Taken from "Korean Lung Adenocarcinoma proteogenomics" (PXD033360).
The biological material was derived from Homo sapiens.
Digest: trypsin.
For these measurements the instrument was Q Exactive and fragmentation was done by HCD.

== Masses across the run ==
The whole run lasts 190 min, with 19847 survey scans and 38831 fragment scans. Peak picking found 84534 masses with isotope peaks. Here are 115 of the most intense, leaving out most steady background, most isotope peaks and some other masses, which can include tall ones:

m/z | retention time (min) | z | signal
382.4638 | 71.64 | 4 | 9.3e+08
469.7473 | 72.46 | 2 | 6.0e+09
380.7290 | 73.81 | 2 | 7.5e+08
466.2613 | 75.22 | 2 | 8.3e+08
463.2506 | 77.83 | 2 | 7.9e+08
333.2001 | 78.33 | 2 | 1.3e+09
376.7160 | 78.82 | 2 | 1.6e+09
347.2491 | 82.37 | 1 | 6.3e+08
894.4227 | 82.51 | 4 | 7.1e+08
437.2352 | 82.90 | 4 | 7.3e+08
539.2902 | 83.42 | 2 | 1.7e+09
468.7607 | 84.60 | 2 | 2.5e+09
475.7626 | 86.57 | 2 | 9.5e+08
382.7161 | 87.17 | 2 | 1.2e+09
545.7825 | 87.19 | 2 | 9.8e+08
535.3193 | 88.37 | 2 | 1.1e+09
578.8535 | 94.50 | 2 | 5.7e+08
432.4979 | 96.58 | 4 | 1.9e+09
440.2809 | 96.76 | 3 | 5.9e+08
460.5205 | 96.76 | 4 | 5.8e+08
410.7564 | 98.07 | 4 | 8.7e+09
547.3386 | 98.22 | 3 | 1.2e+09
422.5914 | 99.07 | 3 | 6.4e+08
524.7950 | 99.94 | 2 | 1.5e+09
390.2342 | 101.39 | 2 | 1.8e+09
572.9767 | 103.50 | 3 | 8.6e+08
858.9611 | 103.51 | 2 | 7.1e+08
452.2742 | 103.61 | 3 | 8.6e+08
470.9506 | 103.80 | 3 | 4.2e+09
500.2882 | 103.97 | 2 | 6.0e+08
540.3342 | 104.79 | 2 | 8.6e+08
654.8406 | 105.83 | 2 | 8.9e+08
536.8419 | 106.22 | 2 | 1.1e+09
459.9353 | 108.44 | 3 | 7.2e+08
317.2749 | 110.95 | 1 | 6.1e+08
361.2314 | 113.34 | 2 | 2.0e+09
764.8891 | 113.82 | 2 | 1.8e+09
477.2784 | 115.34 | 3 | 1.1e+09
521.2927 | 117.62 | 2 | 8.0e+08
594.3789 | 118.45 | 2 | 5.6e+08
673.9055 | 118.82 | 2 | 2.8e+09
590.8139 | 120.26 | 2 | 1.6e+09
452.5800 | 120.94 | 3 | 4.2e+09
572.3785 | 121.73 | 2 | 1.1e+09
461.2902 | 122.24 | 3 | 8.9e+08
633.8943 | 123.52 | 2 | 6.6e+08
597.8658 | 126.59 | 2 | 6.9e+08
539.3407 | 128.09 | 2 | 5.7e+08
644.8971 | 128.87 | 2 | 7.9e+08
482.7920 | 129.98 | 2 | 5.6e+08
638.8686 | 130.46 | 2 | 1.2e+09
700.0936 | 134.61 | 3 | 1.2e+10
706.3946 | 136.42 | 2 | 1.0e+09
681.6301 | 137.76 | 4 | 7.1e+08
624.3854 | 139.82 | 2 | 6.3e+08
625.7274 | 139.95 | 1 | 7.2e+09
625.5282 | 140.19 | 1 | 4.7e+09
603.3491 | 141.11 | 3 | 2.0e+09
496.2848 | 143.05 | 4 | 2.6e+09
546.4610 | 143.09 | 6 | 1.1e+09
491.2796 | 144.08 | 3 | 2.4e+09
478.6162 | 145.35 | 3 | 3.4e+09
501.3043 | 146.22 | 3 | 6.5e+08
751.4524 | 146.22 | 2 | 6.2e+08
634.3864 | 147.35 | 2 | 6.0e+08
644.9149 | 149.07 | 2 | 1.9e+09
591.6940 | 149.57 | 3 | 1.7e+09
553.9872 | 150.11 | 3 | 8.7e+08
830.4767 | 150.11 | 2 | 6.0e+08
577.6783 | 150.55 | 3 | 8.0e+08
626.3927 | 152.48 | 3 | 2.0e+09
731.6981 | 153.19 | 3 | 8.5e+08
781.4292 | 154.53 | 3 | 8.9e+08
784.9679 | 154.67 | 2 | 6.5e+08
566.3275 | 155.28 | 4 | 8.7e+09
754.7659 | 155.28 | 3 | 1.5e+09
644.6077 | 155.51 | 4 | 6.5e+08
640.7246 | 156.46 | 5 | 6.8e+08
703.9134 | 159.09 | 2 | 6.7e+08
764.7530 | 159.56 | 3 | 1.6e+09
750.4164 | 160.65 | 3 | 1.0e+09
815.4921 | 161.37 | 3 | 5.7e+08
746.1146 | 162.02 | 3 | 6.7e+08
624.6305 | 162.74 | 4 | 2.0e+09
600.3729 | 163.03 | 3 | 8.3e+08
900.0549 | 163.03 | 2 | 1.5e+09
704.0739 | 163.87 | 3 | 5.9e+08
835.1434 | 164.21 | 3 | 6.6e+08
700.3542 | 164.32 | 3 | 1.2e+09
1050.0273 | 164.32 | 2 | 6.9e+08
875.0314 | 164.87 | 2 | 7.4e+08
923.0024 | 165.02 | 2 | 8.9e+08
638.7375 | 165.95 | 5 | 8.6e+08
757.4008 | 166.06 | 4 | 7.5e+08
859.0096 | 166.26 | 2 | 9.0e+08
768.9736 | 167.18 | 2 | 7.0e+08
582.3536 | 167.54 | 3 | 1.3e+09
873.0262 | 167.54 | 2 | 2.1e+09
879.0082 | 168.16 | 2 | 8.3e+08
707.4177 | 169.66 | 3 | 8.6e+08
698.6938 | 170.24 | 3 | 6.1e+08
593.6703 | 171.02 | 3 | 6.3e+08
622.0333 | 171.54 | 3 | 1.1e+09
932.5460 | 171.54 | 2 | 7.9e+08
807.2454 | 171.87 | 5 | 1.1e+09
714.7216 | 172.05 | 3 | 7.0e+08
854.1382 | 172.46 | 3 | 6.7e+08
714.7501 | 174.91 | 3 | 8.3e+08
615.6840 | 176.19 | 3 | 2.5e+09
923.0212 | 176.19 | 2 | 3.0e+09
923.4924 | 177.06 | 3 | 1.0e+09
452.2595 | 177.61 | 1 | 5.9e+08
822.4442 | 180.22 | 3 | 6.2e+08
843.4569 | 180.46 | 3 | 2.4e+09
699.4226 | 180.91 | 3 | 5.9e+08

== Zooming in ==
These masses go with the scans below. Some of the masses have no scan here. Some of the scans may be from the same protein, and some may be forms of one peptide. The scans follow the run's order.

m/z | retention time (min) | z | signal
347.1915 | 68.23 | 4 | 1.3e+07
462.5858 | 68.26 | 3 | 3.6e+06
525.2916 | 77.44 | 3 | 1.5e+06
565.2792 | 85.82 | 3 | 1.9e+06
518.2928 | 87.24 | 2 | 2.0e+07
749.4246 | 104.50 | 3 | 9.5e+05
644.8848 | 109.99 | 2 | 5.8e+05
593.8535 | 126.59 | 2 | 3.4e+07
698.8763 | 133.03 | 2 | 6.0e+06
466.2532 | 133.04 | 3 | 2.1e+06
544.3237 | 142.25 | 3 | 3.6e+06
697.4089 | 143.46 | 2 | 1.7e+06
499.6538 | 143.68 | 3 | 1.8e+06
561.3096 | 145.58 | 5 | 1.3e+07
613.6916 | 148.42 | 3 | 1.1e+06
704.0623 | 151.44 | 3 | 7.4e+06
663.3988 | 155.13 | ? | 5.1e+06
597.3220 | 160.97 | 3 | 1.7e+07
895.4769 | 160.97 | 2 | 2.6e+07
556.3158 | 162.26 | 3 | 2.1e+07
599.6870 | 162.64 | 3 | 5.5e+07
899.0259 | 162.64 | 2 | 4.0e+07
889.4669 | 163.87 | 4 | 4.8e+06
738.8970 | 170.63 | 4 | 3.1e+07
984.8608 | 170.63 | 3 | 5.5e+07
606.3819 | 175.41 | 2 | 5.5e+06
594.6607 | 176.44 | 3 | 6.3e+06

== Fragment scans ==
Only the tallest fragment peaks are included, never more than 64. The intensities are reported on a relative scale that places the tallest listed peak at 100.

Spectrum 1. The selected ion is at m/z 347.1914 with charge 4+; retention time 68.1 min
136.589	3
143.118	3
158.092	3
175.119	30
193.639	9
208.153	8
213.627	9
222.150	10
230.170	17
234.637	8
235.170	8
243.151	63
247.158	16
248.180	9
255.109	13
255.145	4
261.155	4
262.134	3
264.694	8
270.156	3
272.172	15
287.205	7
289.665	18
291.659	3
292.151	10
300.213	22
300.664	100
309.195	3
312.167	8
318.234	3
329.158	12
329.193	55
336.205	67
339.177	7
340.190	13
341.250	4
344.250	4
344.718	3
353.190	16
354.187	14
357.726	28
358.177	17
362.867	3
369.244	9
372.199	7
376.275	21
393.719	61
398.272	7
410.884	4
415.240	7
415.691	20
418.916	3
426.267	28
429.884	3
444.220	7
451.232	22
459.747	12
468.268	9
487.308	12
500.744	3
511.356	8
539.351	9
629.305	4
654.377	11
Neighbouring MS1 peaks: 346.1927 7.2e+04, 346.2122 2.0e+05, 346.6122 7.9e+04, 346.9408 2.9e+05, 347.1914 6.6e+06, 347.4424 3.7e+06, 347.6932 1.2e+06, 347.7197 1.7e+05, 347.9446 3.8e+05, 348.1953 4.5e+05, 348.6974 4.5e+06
Top hit: (+229.16)-RGLDDDRGPR
Certainty: 0.99
Source protein: Eukaryotic translation initiation factor 3 subunit A (EIF3A, Q14152)
Peak identities: 136.589: y2++ | 158.092: y1-NH3 | 175.119: y1 | 193.639: b1++ | 222.150: b2++ | 230.170: tag ion | 234.637: y4-NH3++ | 243.151: y4++ | 255.145: y2-NH3 | 272.172: y2 | 291.659: y5-H2O++ | 292.151: y5-NH3++ | 300.664: y5++ | 312.167: y3-NH3 | 329.158: internal DRG | 329.193: y3 | 336.205: b4++ | 353.190: b7+++ | 358.177: y6++ | 372.199: b8+++ | 393.719: b5++ | 415.691: y7++ | 426.267: b2-NH3 | 451.232: b6++ | 468.268: y4-NH3 | 500.744: y9++ | 539.351: b3-NH3 | 654.377: b4-NH3

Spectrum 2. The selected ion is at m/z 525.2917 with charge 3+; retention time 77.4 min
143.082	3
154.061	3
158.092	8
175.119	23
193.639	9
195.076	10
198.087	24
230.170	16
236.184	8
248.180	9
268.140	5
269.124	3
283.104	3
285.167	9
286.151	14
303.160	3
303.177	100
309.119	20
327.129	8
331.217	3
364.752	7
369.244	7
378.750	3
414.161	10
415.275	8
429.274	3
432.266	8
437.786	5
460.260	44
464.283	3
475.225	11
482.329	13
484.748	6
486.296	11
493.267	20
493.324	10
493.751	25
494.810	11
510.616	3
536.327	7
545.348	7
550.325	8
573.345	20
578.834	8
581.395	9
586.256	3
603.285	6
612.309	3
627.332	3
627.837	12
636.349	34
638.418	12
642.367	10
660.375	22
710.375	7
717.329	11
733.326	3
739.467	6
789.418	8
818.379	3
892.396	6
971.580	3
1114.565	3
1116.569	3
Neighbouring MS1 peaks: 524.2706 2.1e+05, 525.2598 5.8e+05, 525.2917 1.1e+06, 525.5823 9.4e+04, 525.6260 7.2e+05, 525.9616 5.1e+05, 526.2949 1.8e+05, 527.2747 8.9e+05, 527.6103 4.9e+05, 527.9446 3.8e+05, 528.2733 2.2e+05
Top hit: (+229.16)-RLVGTTNQGDQR
Certainty: 0.99
Source protein: Helicase SRCAP (SRCAP, Q6ZRS2)
Peak identities: 158.092: y1-NH3 | 175.119: y1 | 193.639: b1++ | 230.170: tag ion | 285.167: y2-H2O | 286.151: y2-NH3 | 303.177: y2 | 378.750: b5++ | 429.274: b6++ | 475.225: y4 | 482.329: b2-NH3 | 486.296: b7++ | 550.325: b8++ | 578.834: b9++ | 581.395: b3-NH3 | 586.256: y5-NH3 | 603.285: y5 | 627.837: b10-NH3++ | 636.349: b10++ | 638.418: b4-NH3 | 717.329: y6 | 739.467: b5-NH3 | 818.379: y7 | 971.580: b7

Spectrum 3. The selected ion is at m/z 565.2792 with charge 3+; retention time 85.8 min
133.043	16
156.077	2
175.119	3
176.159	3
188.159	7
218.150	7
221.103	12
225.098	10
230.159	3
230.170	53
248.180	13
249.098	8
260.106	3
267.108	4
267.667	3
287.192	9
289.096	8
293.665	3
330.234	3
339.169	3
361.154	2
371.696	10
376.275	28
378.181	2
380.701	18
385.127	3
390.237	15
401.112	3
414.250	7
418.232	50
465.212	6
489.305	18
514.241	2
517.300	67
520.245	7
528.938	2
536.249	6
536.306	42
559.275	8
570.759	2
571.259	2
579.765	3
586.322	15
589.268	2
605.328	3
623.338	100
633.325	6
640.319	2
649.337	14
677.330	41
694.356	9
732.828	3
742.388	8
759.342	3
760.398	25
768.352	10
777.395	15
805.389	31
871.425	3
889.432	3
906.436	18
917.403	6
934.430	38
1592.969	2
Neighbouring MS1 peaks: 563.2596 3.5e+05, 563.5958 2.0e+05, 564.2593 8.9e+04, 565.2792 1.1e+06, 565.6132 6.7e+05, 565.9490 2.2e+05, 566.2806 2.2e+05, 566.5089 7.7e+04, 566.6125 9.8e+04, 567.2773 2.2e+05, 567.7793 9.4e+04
Top hit: (+229.16)-GMVC(+57.02)QEHSC(+57.02)K(+229.16)
Certainty: 0.99
Source protein: IgGFc-binding protein (FCGBP, Q9Y6R7)
Peak identities: 133.043: Imm-C(cam) | 225.098: internal HS | 230.170: tag ion | 249.098: internal EH-H2O | 260.106: internal VC(+57.02) | 267.108: internal EH | 287.192: b1 | 289.096: internal C(+57.02)Q | 371.696: y4-H2O++ | 376.275: y1 | 380.701: y4++ | 385.127: internal HSC(+57.02) | 390.237: a2 | 418.232: b2 | 489.305: a3 | 517.300: b3 | 536.249: b7++ | 536.306: y2 | 559.275: precursor-H2O+++ | 570.759: b8-H2O++ | 571.259: b8-H2O++ isotope | 579.765: b8++ | 589.268: y7++ | 605.328: y3-H2O | 623.338: y3 | 649.337: a4 | 677.330: b4 | 742.388: y4-H2O | 760.398: y4 | 777.395: a5 | 805.389: b5 | 871.425: y5-H2O | 889.432: y5 | 906.436: a6 | 917.403: b6-NH3 | 934.430: b6

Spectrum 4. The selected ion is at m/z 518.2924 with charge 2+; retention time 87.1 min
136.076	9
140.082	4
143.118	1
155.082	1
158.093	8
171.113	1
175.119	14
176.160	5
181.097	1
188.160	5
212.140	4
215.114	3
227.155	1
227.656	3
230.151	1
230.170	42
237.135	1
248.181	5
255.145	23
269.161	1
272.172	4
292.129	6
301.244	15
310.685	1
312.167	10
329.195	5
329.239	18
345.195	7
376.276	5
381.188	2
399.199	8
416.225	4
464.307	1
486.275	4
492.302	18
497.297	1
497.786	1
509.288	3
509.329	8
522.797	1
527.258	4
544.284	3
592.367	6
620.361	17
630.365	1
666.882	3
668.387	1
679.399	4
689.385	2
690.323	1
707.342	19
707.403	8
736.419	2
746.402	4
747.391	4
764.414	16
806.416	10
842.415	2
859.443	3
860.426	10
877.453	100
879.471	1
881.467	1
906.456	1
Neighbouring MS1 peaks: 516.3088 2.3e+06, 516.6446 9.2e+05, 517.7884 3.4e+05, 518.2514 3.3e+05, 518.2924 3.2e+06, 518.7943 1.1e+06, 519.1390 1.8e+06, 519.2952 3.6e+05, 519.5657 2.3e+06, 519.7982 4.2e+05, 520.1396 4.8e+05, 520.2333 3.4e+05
Top hit: (+229.16)-VYQSGPR
Certainty: 0.99
Source protein: IgGFc-binding protein (FCGBP, Q9Y6R7)
Peak identities: 136.076: Imm-Y | 155.082: internal GP | 158.093: y1-NH3 | 175.119: y1 | 230.170: tag ion | 255.145: y2-NH3 | 272.172: y2 | 292.129: internal YQ | 301.244: a1 | 312.167: y3-NH3 | 329.195: y3 | 329.239: b1 | 399.199: y4-NH3 | 416.225: y4 | 464.307: a2 | 492.302: b2 | 509.288: precursor-H2O++ | 527.258: y5-NH3 | 544.284: y5 | 592.367: a3 | 620.361: b3 | 689.385: b4-H2O | 690.323: y6-NH3 | 707.342: y6 | 736.419: a5 | 746.402: b5-H2O | 747.391: b5-NH3 | 764.414: b5

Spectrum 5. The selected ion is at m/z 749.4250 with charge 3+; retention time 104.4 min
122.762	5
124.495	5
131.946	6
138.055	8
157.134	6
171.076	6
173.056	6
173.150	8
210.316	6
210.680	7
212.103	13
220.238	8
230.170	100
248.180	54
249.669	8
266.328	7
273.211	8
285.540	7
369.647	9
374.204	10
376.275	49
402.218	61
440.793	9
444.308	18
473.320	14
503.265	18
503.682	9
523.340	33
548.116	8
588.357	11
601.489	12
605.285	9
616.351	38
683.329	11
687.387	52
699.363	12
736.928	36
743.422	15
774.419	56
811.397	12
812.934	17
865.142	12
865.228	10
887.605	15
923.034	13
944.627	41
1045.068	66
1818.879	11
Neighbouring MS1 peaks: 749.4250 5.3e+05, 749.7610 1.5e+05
Top hit: (+229.16)-GDTLASPNSETGPGK(+229.16)K(+229.16)
Certainty: 0.99
Source protein: Rho GTPase-activating protein 25 (ARHGAP25, P42331)
Peak identities: 212.103: internal PN | 230.170: tag ion | 376.275: y1 | 402.218: b2 | 444.308: y4++ | 503.265: b3 | 523.340: y6++ | 588.357: a4 | 616.351: b4 | 687.387: b5 | 736.928: y10++ | 743.422: precursor-H2O+++ | 774.419: b6 | 887.605: y4 | 923.034: y14++ | 944.627: y5

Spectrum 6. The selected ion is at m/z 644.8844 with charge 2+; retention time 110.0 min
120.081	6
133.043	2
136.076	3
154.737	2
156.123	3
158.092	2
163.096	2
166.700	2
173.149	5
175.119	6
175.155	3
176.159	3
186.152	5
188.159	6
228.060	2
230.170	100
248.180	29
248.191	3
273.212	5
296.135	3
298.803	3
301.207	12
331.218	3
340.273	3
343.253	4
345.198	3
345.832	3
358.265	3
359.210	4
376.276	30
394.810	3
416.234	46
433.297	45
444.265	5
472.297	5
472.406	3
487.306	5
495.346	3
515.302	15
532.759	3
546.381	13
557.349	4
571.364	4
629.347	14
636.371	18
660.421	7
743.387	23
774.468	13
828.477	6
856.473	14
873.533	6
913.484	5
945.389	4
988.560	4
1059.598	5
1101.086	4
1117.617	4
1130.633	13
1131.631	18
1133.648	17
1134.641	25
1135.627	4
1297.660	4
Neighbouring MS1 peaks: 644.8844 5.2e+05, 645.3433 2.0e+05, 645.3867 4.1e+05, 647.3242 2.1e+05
Top hit: (+229.16)-ADVNNIGK(+229.16)
Certainty: 0.99
Source protein: Cytosol aminopeptidase (LAP3, P28838)
Peak identities: 230.170: tag ion | 273.212: a1 | 301.207: b1 | 358.265: y1-H2O | 376.276: y1 | 416.234: b2 | 433.297: y2 | 487.306: a3 | 515.302: b3 | 546.381: y3 | 629.347: b4 | 636.371: precursor-NH3++ | 660.421: y4 | 743.387: b5 | 774.468: y5 | 828.477: a6 | 856.473: b6 | 873.533: y6 | 913.484: b7 | 988.560: y7

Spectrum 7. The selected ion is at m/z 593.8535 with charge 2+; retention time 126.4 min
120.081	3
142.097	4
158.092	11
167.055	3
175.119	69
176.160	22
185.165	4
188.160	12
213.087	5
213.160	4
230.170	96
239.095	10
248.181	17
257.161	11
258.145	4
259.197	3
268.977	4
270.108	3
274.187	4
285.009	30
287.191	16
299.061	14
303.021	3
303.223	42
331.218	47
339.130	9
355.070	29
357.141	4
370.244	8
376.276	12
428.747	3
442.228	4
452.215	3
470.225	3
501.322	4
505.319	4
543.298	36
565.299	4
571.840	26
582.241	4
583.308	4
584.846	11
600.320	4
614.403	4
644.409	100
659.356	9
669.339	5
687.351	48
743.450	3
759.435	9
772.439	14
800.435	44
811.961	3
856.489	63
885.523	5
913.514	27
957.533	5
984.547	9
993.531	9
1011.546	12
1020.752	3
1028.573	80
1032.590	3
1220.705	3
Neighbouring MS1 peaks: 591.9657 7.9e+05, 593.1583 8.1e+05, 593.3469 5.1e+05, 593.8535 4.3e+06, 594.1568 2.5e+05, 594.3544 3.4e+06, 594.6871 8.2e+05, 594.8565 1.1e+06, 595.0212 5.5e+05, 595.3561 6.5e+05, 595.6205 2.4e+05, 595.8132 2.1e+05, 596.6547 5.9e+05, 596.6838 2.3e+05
Top hit: (+229.16)-TPDGSLLVR
Certainty: 0.99
Source protein: IgGFc-binding protein (FCGBP, Q9Y6R7)
Peak identities: 158.092: y1-NH3 | 175.119: y1 | 185.165: internal LV-CO | 213.087: internal PD | 213.160: internal LV | 230.170: tag ion | 257.161: y2-NH3 | 258.145: internal GSL | 270.108: internal PDG | 274.187: y2 | 303.223: a1 | 331.218: b1 | 357.141: internal PDGS | 370.244: y3-NH3 | 428.747: y8++ | 470.225: internal PDGSL | 543.298: b3 | 583.308: internal PDGSLL | 584.846: precursor-H2O++ | 600.320: b4 | 644.409: y6 | 659.356: a5 | 669.339: b5-H2O | 687.351: b5 | 759.435: y7 | 772.439: a6 | 800.435: b6 | 856.489: y8 | 885.523: a7 | 913.514: b7

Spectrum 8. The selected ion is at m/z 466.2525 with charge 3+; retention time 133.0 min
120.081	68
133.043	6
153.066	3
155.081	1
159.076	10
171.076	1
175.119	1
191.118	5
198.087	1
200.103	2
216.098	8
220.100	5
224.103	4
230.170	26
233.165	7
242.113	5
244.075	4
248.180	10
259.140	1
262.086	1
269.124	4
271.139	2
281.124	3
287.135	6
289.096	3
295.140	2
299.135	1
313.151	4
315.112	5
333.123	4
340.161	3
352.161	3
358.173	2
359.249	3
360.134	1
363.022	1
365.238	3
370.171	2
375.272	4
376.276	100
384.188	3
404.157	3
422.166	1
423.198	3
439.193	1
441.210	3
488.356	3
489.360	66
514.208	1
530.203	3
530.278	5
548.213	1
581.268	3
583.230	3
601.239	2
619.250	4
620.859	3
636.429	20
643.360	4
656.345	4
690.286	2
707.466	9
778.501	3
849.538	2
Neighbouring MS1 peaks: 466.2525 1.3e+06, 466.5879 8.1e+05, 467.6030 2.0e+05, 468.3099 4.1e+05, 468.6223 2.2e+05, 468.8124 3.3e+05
Top hit: SAGAC(+57.02)TAAAFLK(+229.16)
Certainty: 0.99
Source protein: Cytosol aminopeptidase (LAP3, P28838)
Peak identities: 120.081: Imm-F | 133.043: Imm-C(cam) | 159.076: b2 | 198.087: b3-H2O | 200.103: internal AGA | 216.098: b3 | 230.170: tag ion | 244.075: internal C(+57.02)T-H2O | 259.140: a4 | 262.086: internal C(+57.02)T | 269.124: b4-H2O | 287.135: b4 | 289.096: internal GAC(+57.02) | 315.112: internal AC(+57.02)T-H2O | 333.123: internal AC(+57.02)T | 359.249: y1-NH3 | 360.134: internal AGAC(+57.02) | 376.276: y1 | 404.157: internal AC(+57.02)TA | 489.360: y2 | 530.203: b6-H2O | 548.213: b6 | 601.239: b7-H2O | 619.250: b7 | 636.429: y3 | 690.286: b8 | 707.466: y4 | 778.501: y5 | 849.538: y6

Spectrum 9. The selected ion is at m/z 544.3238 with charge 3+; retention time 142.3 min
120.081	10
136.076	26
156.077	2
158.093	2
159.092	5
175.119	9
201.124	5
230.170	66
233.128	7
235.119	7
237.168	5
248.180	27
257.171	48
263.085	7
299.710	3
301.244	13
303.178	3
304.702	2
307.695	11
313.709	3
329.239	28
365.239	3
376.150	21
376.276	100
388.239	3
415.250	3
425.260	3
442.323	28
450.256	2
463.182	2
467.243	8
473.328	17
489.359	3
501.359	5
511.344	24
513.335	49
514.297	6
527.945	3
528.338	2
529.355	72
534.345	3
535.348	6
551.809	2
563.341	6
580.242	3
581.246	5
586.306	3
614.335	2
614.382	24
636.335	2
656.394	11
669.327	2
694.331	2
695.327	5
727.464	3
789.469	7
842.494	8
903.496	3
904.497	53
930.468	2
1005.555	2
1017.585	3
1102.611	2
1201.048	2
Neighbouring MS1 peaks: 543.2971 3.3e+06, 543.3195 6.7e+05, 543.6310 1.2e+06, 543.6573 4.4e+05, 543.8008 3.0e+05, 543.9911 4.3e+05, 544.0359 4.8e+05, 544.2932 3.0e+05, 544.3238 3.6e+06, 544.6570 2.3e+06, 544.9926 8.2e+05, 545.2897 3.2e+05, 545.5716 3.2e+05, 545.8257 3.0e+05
Top hit: (+229.16)-VLSPYDLTHK(+229.16)
Certainty: 0.99
Source protein: Large ribosomal subunit protein uL16m (MRPL16, Q9NX20)
Peak identities: 136.076: Imm-Y | 201.124: internal LS | 230.170: tag ion | 257.171: y2++ | 301.244: a1 | 307.695: y3++ | 329.239: b1 | 376.150: internal PYD | 376.276: y1 | 442.323: b2 | 463.182: internal SPYD | 501.359: a3 | 511.344: b3-H2O | 513.335: y2 | 529.355: b3 | 551.809: y7++ | 614.382: y3 | 727.464: y4 | 789.469: b5 | 842.494: y5 | 904.497: b6 | 1005.555: y6 | 1017.585: b7 | 1102.611: y7

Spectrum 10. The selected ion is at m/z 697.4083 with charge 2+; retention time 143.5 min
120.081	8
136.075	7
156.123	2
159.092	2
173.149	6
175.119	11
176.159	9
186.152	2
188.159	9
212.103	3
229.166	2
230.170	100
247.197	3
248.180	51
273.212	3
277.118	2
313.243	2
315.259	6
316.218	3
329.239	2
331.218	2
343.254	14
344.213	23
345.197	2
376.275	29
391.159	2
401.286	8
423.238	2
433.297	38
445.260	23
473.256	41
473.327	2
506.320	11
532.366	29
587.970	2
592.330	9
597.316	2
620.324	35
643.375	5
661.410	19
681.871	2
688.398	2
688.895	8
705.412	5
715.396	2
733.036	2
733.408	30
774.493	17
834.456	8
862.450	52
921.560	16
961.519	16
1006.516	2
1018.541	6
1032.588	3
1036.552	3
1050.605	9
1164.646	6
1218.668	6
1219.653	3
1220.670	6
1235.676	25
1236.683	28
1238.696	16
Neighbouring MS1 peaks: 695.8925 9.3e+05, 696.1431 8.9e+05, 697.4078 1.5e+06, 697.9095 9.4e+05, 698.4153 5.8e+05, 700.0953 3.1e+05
Top hit: (+229.16)-NEFLEVGK(+229.16)
Certainty: 0.99
Source protein: Eukaryotic translation initiation factor 3 subunit A (EIF3A, Q14152)
Peak identities: 120.081: Imm-F | 230.170: tag ion | 277.118: internal EF | 316.218: a1 | 344.213: b1 | 376.275: y1 | 433.297: y2 | 445.260: a2 | 473.256: b2 | 532.366: y3 | 592.330: a3 | 620.324: b3 | 661.410: y4 | 688.398: precursor-H2O++ | 688.895: precursor-NH3++ | 705.412: a4 | 715.396: b4-H2O | 733.408: b4 | 774.493: y5 | 834.456: a5 | 862.450: b5 | 921.560: y6 | 961.519: b6 | 1018.541: b7 | 1032.588: y7-H2O | 1050.605: y7

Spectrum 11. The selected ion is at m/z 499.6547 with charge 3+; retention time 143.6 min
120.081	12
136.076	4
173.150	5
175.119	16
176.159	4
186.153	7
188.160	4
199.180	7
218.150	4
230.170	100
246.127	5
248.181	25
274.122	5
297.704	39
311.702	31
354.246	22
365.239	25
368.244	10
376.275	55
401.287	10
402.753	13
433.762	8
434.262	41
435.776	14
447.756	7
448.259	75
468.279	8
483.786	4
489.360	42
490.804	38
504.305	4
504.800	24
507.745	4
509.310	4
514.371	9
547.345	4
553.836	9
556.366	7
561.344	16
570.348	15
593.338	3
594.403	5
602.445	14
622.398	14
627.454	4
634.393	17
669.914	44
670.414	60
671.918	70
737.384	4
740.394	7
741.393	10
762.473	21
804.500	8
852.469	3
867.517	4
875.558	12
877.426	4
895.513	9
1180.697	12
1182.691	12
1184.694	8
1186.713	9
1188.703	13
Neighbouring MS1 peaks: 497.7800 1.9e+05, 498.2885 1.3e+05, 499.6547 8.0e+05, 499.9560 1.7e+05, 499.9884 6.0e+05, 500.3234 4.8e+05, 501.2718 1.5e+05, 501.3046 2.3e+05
Top hit: (+229.16)-HRVWSLLK(+229.16)
Certainty: 0.35
Source protein: ATP-binding cassette sub-family A member 10 (ABCA10, Q8WWZ4), if the peptide is right
Peak identities: 230.170: tag ion | 311.702: b3++ | 376.275: y1 | 448.259: b5++ | 489.360: y2 | 504.800: b6++ | 561.344: b7++ | 594.403: a3 | 602.445: y3 | 622.398: b3 | 867.517: a5 | 875.558: y5 | 895.513: b5

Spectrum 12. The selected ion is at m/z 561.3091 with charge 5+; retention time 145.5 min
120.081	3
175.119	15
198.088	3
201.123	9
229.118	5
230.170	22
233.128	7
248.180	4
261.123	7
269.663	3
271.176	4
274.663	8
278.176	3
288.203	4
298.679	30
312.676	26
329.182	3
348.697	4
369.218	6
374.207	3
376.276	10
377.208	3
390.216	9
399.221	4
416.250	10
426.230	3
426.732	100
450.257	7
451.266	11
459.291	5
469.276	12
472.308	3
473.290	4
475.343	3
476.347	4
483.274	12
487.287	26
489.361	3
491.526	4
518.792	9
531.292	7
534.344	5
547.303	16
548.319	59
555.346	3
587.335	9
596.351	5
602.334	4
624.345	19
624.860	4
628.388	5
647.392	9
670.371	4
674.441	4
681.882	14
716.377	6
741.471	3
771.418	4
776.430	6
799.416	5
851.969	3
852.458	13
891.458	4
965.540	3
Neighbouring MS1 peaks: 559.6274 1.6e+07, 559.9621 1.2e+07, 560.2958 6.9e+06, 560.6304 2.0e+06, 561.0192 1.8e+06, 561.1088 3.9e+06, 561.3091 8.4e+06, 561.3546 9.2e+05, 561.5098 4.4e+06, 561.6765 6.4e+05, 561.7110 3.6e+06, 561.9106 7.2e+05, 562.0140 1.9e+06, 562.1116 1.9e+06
Top hit: (+229.16)-WAHLDIAGVM(+15.99)TNK(+229.16)DEVPYLR
Certainty: 0.90
Source protein: Cytosol aminopeptidase (LAP3, P28838)
Peak identities: 175.119: y1 | 201.123: internal LD-CO | 229.118: internal LD | 230.170: tag ion | 233.128: internal PY-CO | 261.123: internal PY | 271.176: y2-NH3 | 274.663: y4++ | 288.203: y2 | 312.676: b3++ | 369.218: b4++ | 374.207: internal PYL | 416.250: b1 | 426.732: b5++ | 451.266: y3 | 459.291: a2 | 469.276: b2-H2O | 472.308: internal NK(+229.16) | 473.290: internal K(+229.16)D | 483.274: b6++ | 487.287: b2 | 518.792: b7++ | 531.292: y4-NH3 | 547.303: b8++ | 548.319: y4 | 587.335: internal NK(+229.16)D | 596.351: a3 | 602.334: internal K(+229.16)DE | 624.345: b3 | 624.860: y8++ | 647.392: y5 | 681.882: y9++ | 716.377: internal NK(+229.16)DE | 776.430: y6 | 852.458: b5 | 891.458: y7 | 965.540: b6

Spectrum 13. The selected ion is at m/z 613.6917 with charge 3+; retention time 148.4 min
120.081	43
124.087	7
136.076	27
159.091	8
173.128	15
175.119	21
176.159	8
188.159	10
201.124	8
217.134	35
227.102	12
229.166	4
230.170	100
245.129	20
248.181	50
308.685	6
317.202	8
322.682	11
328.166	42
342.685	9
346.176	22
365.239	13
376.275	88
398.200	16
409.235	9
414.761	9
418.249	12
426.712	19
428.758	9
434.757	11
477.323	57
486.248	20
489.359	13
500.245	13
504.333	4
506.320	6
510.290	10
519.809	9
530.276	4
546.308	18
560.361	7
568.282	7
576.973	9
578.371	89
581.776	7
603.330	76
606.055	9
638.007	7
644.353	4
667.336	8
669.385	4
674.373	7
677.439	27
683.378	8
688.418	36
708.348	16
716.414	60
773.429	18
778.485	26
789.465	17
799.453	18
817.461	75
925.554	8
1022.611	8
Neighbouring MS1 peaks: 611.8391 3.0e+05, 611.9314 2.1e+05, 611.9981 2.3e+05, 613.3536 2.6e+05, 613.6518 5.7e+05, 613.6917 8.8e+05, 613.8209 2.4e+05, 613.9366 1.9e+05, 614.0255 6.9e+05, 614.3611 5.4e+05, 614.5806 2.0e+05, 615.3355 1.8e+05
Top hit: (+229.16)-STQGLTPFTVTTK(+229.16)
Certainty: 0.99
Source protein: IgGFc-binding protein (FCGBP, Q9Y6R7)
Peak identities: 120.081: Imm-F | 173.128: internal TV-CO | 201.124: internal TV | 217.134: internal PF-CO | 230.170: tag ion | 245.129: internal PF | 317.202: b1 | 328.166: internal TPF-H2O | 346.176: internal TPF | 376.275: y1 | 418.249: b2 | 477.323: y2 | 546.308: b3 | 560.361: y3-H2O | 578.371: y3 | 603.330: b4 | 677.439: y4 | 688.418: a5 | 716.414: b5 | 778.485: y5 | 789.465: a6 | 799.453: b6-H2O | 817.461: b6 | 925.554: y6 | 1022.611: y7

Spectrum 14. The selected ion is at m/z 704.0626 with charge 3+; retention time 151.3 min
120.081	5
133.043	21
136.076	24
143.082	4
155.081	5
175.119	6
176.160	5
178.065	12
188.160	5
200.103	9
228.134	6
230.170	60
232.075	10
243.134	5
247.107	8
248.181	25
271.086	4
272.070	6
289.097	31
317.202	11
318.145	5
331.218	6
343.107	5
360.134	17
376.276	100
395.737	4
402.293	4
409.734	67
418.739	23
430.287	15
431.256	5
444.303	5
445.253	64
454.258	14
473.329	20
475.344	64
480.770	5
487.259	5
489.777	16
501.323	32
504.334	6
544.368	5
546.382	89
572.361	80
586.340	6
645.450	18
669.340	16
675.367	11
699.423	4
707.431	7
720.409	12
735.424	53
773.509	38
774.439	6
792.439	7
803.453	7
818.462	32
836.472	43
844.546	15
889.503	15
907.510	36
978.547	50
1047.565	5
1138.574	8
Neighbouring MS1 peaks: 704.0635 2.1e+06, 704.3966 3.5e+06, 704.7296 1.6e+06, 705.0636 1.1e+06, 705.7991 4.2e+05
Top hit: (+229.16)-SLAAYTAAC(+57.02)QAAGVAVK(+229.16)
Certainty: 0.99
Source protein: IgGFc-binding protein (FCGBP, Q9Y6R7)
Peak identities: 133.043: Imm-C(cam) | 136.076: Imm-Y | 143.082: internal AA | 200.103: internal QA | 228.134: internal AGV | 230.170: tag ion | 232.075: internal AC(+57.02) | 289.097: internal C(+57.02)Q | 317.202: b1 | 360.134: internal AC(+57.02)Q | 376.276: y1 | 402.293: a2 | 430.287: b2 | 473.329: a3 | 475.344: y2 | 501.323: b3 | 544.368: a4 | 546.382: y3 | 572.361: b4 | 645.450: y4 | 707.431: a5 | 735.424: b5 | 773.509: y6 | 818.462: b6-H2O | 836.472: b6 | 844.546: y7 | 889.503: b7-H2O | 907.510: b7 | 978.547: b8 | 1138.574: b9

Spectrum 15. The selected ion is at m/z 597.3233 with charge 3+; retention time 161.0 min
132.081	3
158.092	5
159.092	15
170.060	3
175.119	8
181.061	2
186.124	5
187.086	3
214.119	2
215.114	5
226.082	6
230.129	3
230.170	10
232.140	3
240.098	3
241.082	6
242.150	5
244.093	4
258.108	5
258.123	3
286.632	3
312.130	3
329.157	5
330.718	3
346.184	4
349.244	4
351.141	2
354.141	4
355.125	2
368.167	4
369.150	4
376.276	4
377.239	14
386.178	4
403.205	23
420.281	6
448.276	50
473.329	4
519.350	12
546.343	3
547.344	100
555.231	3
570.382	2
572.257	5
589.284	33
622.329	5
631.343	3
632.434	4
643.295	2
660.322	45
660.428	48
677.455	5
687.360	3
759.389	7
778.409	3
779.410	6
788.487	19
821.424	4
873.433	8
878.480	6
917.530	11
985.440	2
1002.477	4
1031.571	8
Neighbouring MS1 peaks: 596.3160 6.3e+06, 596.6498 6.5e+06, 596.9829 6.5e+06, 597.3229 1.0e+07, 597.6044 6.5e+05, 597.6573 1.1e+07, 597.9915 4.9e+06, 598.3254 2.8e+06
Top hit: (+229.16)-FAVLQENVAWGNGR
Certainty: 0.99
Source protein: IgGFc-binding protein (FCGBP, Q9Y6R7)
Peak identities: 158.092: y1-NH3 | 159.092: Imm-W | 175.119: y1 | 186.124: internal NV-CO | 214.119: internal NV | 215.114: y2-NH3 | 226.082: internal EN-H2O | 230.129: internal AW-CO | 230.170: tag ion | 232.140: y2 | 240.098: internal QE-H2O | 242.150: internal LQ | 244.093: internal EN | 258.108: internal QE | 258.123: internal AW | 286.632: y5-NH3++ | 329.157: y3-NH3 | 346.184: y3 | 349.244: a1 | 377.239: b1 | 386.178: y4-NH3 | 403.205: y4 | 420.281: a2 | 448.276: b2 | 519.350: a3 | 547.344: b3 | 572.257: y5-NH3 | 589.284: y5 | 632.434: a4 | 643.295: y6-NH3 | 660.322: y6 | 660.428: b4 | 759.389: y7 | 788.487: b5 | 873.433: y8 | 917.530: b6 | 985.440: y9-NH3 | 1002.477: y9 | 1031.571: b7

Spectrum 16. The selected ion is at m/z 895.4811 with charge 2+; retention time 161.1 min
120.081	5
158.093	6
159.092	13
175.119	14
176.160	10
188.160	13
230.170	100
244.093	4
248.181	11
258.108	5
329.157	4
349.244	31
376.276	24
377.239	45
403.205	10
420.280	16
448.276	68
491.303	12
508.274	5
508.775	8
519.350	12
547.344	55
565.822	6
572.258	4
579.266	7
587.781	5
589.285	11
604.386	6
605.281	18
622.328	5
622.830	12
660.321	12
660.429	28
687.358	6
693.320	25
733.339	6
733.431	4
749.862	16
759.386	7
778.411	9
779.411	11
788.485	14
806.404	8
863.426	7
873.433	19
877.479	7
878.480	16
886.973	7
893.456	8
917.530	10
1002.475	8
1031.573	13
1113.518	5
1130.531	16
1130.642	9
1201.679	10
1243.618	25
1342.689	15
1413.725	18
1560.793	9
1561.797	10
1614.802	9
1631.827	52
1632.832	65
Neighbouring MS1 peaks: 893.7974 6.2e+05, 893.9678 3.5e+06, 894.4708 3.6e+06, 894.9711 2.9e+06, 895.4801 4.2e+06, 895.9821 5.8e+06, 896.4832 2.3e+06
The same neutral mass as scan 15, in a different charge state and at about the same time. The peaks in common include scan 15's b7, y1, y4, y5, y6, y7, y8 and y9.
Top hit: (+229.16)-FAVLQENVAWGNGR
Certainty: 0.99
Source protein: IgGFc-binding protein (FCGBP, Q9Y6R7)
Peak identities: 120.081: Imm-F | 158.093: y1-NH3 | 159.092: Imm-W | 175.119: y1 | 230.170: tag ion | 244.093: internal EN | 258.108: internal QE | 329.157: y3-NH3 | 349.244: a1 | 377.239: b1 | 403.205: y4 | 420.280: a2 | 448.276: b2 | 519.350: a3 | 547.344: b3 | 572.258: y5-NH3 | 589.285: y5 | 660.321: y6 | 660.429: b4 | 759.386: y7 | 788.485: b5 | 873.433: y8 | 886.973: precursor-NH3++ | 917.530: b6 | 1002.475: y9 | 1031.573: b7 | 1113.518: y10-NH3 | 1130.531: y10 | 1130.642: b8 | 1201.679: b9 | 1243.618: y11 | 1342.689: y12 | 1413.725: y13

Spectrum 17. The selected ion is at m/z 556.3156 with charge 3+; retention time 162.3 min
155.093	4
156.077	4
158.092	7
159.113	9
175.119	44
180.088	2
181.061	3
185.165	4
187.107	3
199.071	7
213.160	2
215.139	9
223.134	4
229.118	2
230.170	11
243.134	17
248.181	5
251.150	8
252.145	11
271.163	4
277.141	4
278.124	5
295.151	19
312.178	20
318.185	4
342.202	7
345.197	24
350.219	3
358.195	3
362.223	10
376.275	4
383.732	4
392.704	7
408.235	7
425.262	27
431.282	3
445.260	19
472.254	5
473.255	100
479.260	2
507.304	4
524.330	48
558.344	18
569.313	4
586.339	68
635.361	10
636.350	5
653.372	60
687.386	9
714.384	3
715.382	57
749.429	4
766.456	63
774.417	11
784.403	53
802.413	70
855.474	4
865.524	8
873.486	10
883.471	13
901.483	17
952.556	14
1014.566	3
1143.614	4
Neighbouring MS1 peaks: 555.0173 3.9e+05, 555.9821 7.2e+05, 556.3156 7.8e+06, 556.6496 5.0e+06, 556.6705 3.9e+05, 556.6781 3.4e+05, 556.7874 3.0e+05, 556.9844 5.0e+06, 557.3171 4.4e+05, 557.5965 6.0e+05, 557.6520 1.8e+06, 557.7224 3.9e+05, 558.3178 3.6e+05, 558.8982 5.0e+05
Top hit: (+229.16)-DQLESVLEVLHR
Certainty: 0.99
Source protein: Pleckstrin homology domain-containing family A member 7 (PLEKHA7, Q6IQ23)
Peak identities: 158.092: y1-NH3 | 159.113: internal SV-CO | 175.119: y1 | 185.165: internal VL-CO | 187.107: internal SV | 213.160: internal VL | 215.139: internal LE-CO | 229.118: internal EV | 230.170: tag ion | 243.134: internal LE | 251.150: internal LH | 295.151: y2-NH3 | 312.178: y2 | 318.185: y5-H2O++ | 342.202: internal VLE | 345.197: b1 | 350.219: internal VLH | 383.732: y6++ | 408.235: y3-NH3 | 425.262: y3 | 445.260: a2 | 473.255: b2 | 479.260: internal EVLH | 507.304: y4-NH3 | 524.330: y4 | 558.344: a3 | 569.313: b3-NH3 | 586.339: b3 | 635.361: y5-H2O | 636.350: y5-NH3 | 653.372: y5 | 687.386: a4 | 715.382: b4 | 749.429: y6-NH3 | 766.456: y6 | 774.417: a5 | 784.403: b5-H2O | 802.413: b5 | 865.524: y7 | 873.486: a6 | 883.471: b6-H2O | 901.483: b6 | 952.556: y8 | 1014.566: b7 | 1143.614: b8

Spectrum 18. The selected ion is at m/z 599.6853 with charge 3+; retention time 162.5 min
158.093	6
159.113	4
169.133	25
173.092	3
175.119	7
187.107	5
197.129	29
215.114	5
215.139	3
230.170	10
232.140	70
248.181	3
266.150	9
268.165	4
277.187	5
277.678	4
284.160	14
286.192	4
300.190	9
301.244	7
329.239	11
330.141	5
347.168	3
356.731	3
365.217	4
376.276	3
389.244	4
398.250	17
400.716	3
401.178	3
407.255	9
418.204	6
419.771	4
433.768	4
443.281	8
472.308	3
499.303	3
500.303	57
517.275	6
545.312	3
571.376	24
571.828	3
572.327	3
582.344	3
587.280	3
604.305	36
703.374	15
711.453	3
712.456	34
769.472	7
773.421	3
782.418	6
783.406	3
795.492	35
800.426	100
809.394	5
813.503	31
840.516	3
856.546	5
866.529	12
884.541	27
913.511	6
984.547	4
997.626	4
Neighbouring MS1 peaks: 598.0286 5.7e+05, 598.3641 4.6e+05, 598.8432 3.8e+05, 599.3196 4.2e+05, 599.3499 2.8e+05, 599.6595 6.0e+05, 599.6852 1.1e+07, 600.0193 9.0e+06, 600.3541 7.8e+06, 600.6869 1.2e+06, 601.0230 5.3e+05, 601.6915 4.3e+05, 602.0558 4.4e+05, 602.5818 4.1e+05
Top hit: (+229.16)-VNGVLTALPVSVADGR
Certainty: 0.99
Source protein: IgGFc-binding protein (FCGBP, Q9Y6R7)
Peak identities: 158.093: y1-NH3 | 159.113: internal VS-CO | 169.133: internal PV-CO | 173.092: internal TA | 175.119: y1 | 187.107: internal VS | 197.129: internal PV | 215.114: y2-NH3 | 215.139: internal LT | 230.170: tag ion | 232.140: y2 | 266.150: internal PVS-H2O | 284.160: internal PVS | 301.244: a1 | 329.239: b1 | 330.141: y3-NH3 | 347.168: y3 | 400.716: y8++ | 401.178: y4-NH3 | 418.204: y4 | 443.281: b2 | 472.308: a3 | 500.303: b3 | 517.275: y5 | 582.344: b4-NH3 | 587.280: y6-NH3 | 604.305: y6 | 703.374: y7 | 712.456: b5 | 782.418: y8-H2O | 783.406: y8-NH3 | 795.492: b6-H2O | 800.426: y8 | 813.503: b6 | 856.546: a7 | 866.529: b7-H2O | 884.541: b7 | 913.511: y9 | 984.547: y10 | 997.626: b8

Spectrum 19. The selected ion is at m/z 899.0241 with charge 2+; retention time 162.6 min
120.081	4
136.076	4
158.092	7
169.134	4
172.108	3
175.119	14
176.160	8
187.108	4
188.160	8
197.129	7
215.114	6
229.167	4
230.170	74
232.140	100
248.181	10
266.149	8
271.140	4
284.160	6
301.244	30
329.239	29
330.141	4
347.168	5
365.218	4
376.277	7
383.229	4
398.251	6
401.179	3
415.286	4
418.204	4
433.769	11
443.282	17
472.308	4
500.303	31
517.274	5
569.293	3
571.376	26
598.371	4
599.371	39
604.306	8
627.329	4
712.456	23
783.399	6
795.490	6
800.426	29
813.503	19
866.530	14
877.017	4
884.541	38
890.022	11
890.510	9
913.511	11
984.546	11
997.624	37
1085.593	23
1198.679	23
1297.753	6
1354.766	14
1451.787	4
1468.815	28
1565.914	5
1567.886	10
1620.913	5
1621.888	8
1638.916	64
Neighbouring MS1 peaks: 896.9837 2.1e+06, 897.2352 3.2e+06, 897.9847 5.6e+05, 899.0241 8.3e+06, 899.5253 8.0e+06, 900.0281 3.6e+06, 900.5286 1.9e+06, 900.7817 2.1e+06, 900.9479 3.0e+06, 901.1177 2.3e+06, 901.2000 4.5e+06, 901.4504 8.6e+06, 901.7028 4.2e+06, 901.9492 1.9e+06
The same neutral mass as scan 18, in a different charge state and at about the same time. Shared peaks include that scan's y2, y3, y4, y5, y6, y8, y9 and y10.
Top hit: (+229.16)-VNGVLTALPVSVADGR
Certainty: 0.99
Source protein: IgGFc-binding protein (FCGBP, Q9Y6R7)
Peak identities: 158.092: y1-NH3 | 169.134: internal PV-CO | 175.119: y1 | 187.108: internal VS | 197.129: internal PV | 215.114: y2-NH3 | 230.170: tag ion | 232.140: y2 | 266.149: internal PVS-H2O | 271.140: internal NGV | 284.160: internal PVS | 301.244: a1 | 329.239: b1 | 330.141: y3-NH3 | 347.168: y3 | 383.229: internal TALP | 401.179: y4-NH3 | 415.286: a2 | 418.204: y4 | 443.282: b2 | 472.308: a3 | 500.303: b3 | 517.274: y5 | 569.293: internal PVSVAD | 571.376: a4 | 599.371: b4 | 604.306: y6 | 712.456: b5 | 783.399: y8-NH3 | 795.490: b6-H2O | 800.426: y8 | 813.503: b6 | 866.530: b7-H2O | 884.541: b7 | 890.022: precursor-H2O++ | 890.510: precursor-NH3++ | 913.511: y9 | 984.546: y10 | 997.624: b8 | 1085.593: y11 | 1198.679: y12 | 1297.753: y13 | 1354.766: y14 | 1451.787: y15-NH3 | 1468.815: y15 | 1565.914: b14

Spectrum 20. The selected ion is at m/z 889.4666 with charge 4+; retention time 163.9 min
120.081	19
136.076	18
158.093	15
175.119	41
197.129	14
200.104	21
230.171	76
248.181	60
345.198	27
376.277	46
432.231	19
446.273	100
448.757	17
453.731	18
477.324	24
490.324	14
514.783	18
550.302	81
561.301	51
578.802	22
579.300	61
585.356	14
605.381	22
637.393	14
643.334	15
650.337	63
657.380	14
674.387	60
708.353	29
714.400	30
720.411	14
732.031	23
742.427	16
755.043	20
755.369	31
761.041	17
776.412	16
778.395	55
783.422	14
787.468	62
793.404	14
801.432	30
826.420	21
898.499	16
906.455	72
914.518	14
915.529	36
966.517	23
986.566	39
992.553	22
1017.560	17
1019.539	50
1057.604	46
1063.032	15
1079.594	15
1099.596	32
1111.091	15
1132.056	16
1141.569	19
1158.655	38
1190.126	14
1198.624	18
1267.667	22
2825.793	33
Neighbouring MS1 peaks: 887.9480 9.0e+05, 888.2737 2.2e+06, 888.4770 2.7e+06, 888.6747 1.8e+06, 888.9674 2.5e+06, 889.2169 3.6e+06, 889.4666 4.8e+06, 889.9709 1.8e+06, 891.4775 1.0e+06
Top hit: (+229.16)-DSFAQQLHQEAERQPGAASLTAAQLLDTLGR as its M+3 isotope
Certainty: 0.85
Alternative assignments: (+229.16)-DSFAQQLHQ(+0.98)EAERQPGAASLTAAQLLDTLGR as its M+2 isotope, 0.10
Source protein: Protein FAM83H (FAM83H, Q6ZRV2)
Peak identities (first sequence): 120.081: Imm-F | 158.093: y1-NH3 | 175.119: y1 | 200.104: internal AQ | 230.171: tag ion | 345.198: b1 | 432.231: b2 | 446.273: y4 | 561.301: y5 | 578.802: b8++ | 579.300: b3 | 650.337: b4 | 674.387: y6 | 708.353: b17+++ | 732.031: b18+++ | 761.041: b19+++ | 778.395: b5 | 787.468: y7 | 898.499: y8-NH3 | 906.455: b6 | 915.529: y8 | 986.566: y9 | 1019.539: b7 | 1057.604: y10 | 1132.056: b19-H2O++ | 1158.655: y11 | 1190.126: y23-NH3++ | 1198.624: y23++

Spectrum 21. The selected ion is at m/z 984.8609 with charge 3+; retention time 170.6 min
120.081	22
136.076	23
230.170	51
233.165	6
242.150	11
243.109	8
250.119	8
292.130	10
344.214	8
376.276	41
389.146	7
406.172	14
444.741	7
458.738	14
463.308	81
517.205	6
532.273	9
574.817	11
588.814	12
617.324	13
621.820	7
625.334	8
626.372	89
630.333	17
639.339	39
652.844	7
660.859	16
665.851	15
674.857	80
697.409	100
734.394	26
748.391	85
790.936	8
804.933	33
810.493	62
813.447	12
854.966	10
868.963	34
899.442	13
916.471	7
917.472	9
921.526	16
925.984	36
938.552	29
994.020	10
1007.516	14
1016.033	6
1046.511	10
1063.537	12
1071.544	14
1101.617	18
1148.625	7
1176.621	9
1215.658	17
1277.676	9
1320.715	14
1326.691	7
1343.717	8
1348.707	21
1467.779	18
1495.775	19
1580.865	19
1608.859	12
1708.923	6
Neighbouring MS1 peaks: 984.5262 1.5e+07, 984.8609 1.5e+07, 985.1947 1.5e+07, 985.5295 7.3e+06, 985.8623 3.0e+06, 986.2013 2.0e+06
Top hit: (+229.16)-NTGREEFLTAFLQNYQLAYSK(+229.16) as its M+1 isotope
Certainty: 0.99
Source protein: IgGFc-binding protein (FCGBP, Q9Y6R7)
Peak identities: 120.081: Imm-F | 136.076: Imm-Y | 230.170: tag ion | 242.150: internal LQ | 243.109: internal QN | 292.130: internal YQ | 344.214: b1 | 376.276: y1 | 406.172: internal QNY | 458.738: b6++ | 463.308: y2 | 532.273: b7++ | 588.814: b8++ | 626.372: y3 | 630.333: b9-H2O++ | 639.339: b9++ | 665.851: b10-H2O++ | 674.857: b10++ | 697.409: y4 | 748.391: b11++ | 804.933: b12++ | 810.493: y5 | 868.963: b13++ | 899.442: b6-NH3 | 916.471: b6 | 917.472: b14-NH3++ | 921.526: y6-NH3 | 925.984: b14++ | 938.552: y6 | 1007.516: b15++ | 1046.511: b7-NH3 | 1063.537: b7 | 1071.544: b16++ | 1101.617: y7 | 1148.625: a8 | 1176.621: b8 | 1215.658: y8 | 1277.676: b9 | 1320.715: a10 | 1326.691: y9-NH3 | 1343.717: y9 | 1348.707: b10 | 1467.779: a11 | 1495.775: b11 | 1580.865: a12 | 1608.859: b12

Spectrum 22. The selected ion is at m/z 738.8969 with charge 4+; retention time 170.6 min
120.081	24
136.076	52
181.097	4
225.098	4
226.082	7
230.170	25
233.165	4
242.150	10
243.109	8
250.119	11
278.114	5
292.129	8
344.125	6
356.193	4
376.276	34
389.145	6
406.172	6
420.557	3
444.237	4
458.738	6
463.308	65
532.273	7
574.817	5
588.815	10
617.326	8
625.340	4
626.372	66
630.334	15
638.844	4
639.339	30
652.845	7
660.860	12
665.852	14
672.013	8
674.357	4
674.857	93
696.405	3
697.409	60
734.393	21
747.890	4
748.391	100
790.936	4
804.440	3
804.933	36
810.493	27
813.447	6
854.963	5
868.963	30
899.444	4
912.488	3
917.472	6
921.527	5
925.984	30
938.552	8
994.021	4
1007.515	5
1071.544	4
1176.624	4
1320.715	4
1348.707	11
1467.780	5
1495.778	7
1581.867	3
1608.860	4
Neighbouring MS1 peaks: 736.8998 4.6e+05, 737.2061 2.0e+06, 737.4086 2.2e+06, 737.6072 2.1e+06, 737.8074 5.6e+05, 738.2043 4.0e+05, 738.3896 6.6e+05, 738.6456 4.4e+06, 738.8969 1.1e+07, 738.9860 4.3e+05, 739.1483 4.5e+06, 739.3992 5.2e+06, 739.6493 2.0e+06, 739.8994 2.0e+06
Top hit: (+229.16)-NTGREEFLTAFLQNYQLAYSK(+229.16) as its M+1 isotope
Certainty: 0.99
Source protein: IgGFc-binding protein (FCGBP, Q9Y6R7)
Peak identities: 120.081: Imm-F | 136.076: Imm-Y | 230.170: tag ion | 242.150: internal LQ | 243.109: internal QN | 250.119: internal NY-CO | 278.114: internal NY | 292.129: internal YQ | 356.193: internal LQN | 376.276: y1 | 406.172: internal QNY | 458.738: b6++ | 463.308: y2 | 532.273: b7++ | 588.815: b8++ | 626.372: y3 | 630.334: b9-H2O++ | 639.339: b9++ | 652.845: y20++++ | 665.852: b10-H2O++ | 674.857: b10++ | 697.409: y4 | 734.393: precursor-NH3++++ | 748.391: b11++ | 804.933: b12++ | 810.493: y5 | 868.963: b13++ | 899.444: b6-NH3 | 917.472: b14-NH3++ | 921.527: y6-NH3 | 925.984: b14++ | 938.552: y6 | 1007.515: b15++ | 1071.544: b16++ | 1176.624: b8 | 1320.715: a10 | 1348.707: b10 | 1467.780: a11 | 1495.778: b11 | 1608.860: b12

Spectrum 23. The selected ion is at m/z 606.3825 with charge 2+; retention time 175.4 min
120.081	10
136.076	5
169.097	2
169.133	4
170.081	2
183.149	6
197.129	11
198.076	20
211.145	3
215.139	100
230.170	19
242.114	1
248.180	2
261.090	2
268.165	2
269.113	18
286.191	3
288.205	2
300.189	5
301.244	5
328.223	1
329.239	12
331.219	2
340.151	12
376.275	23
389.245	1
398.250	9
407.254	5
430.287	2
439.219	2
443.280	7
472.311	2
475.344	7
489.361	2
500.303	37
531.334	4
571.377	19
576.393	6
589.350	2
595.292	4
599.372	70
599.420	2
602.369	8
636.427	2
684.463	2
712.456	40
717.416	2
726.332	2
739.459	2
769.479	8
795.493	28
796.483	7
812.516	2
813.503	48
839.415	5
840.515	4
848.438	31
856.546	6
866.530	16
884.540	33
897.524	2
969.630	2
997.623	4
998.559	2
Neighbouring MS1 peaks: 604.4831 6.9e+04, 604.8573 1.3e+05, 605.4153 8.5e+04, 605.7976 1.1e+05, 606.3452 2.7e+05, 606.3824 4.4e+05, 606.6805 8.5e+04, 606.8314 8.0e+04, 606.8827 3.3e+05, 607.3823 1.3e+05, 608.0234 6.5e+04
Relative to scan 19, this peptide measures about 585.28 Da lighter. Recurring here: that scan's b1, b2, b3, b4, b5, b6, b7 and b8. Moved by the same mass: scan 19's y8 to 215.139 (y2 here), y9 to 328.223 (y3 here), y14 to 769.479 (y8 here).
Top hit: (+229.16)-VNGVLTALPV
Certainty: 0.99
Source protein: IgGFc-binding protein (FCGBP, Q9Y6R7)
Peak identities: 183.149: internal LP-CO | 197.129: y2-H2O | 211.145: internal LP | 215.139: y2 | 230.170: tag ion | 301.244: a1 | 328.223: y3 | 329.239: b1 | 443.280: b2 | 472.311: a3 | 500.303: b3 | 571.377: a4 | 599.372: b4 | 684.463: a5 | 712.456: b5 | 769.479: y8 | 795.493: b6-H2O | 796.483: b6-NH3 | 813.503: b6 | 856.546: a7 | 866.530: b7-H2O | 884.540: b7 | 969.630: a8 | 997.623: b8

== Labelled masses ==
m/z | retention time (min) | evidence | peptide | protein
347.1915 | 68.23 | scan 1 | (+229.16)-RGLDDDRGPR | EIF3A
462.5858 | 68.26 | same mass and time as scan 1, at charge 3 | (+229.16)-RGLDDDRGPR | EIF3A
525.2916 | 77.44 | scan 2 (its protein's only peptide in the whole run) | (+229.16)-RLVGTTNQGDQR | SRCAP (rests on one peptide)
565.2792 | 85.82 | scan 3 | (+229.16)-GMVC(+57.02)QEHSC(+57.02)K(+229.16) | FCGBP
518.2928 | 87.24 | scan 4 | (+229.16)-VYQSGPR | FCGBP
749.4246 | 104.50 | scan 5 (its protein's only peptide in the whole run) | (+229.16)-GDTLASPNSETGPGK(+229.16)K(+229.16) | ARHGAP25 (rests on one peptide)
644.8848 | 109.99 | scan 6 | (+229.16)-ADVNNIGK(+229.16) | LAP3
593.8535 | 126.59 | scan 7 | (+229.16)-TPDGSLLVR | FCGBP
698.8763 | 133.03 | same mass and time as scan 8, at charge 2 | SAGAC(+57.02)TAAAFLK(+229.16) | LAP3
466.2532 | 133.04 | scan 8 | SAGAC(+57.02)TAAAFLK(+229.16) | LAP3
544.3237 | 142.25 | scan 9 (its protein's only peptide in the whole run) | (+229.16)-VLSPYDLTHK(+229.16) | MRPL16 (rests on one peptide)
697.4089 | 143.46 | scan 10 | (+229.16)-NEFLEVGK(+229.16) | EIF3A
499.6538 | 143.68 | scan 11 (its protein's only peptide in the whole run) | (+229.16)-HRVWSLLK(+229.16) (only a guess) | ABCA10, if the peptide is right (rests on one peptide)
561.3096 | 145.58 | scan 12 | (+229.16)-WAHLDIAGVM(+15.99)TNK(+229.16)DEVPYLR | LAP3
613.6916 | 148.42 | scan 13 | (+229.16)-STQGLTPFTVTTK(+229.16) | FCGBP
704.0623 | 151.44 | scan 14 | (+229.16)-SLAAYTAAC(+57.02)QAAGVAVK(+229.16) | FCGBP
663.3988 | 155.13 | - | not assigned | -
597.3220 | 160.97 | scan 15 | (+229.16)-FAVLQENVAWGNGR | FCGBP
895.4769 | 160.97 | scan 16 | (+229.16)-FAVLQENVAWGNGR | FCGBP
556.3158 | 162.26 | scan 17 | (+229.16)-DQLESVLEVLHR | PLEKHA7
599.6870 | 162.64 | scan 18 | (+229.16)-VNGVLTALPVSVADGR | FCGBP
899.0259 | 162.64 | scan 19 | (+229.16)-VNGVLTALPVSVADGR | FCGBP
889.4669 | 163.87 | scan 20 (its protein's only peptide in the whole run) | (+229.16)-DSFAQQLHQEAERQPGAASLTAAQLLDTLGR as its M+3 isotope | FAM83H (rests on one peptide)
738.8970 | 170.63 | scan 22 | (+229.16)-NTGREEFLTAFLQNYQLAYSK(+229.16) as its M+1 isotope | FCGBP
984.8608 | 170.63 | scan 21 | (+229.16)-NTGREEFLTAFLQNYQLAYSK(+229.16) as its M+1 isotope | FCGBP
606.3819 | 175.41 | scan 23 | (+229.16)-VNGVLTALPV | FCGBP
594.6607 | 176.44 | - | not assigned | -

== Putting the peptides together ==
- Scans 1 and 10: 2 peptides of Eukaryotic translation initiation factor 3 subunit A (EIF3A, Q14152). These scans cover residues 16-23 and 1071-1080 of its 1382 residues.
- Scans 3, 4, 7, 13, 14, 15, 16, 18, 19, 21, 22 and 23: 9 peptides of IgGFc-binding protein (FCGBP, Q9Y6R7). These scans cover residues 30-50, 570-576, 1291-1304, 1616-1625, 1708-1720, 1756-1771, 5093-5109 and 5333-5341 of its 5405 residues.
- Scans 6, 8 and 12: 3 peptides of Cytosol aminopeptidase (LAP3, P28838). These scans cover residues 448-455, 458-469 and 477-496 of its 519 residues.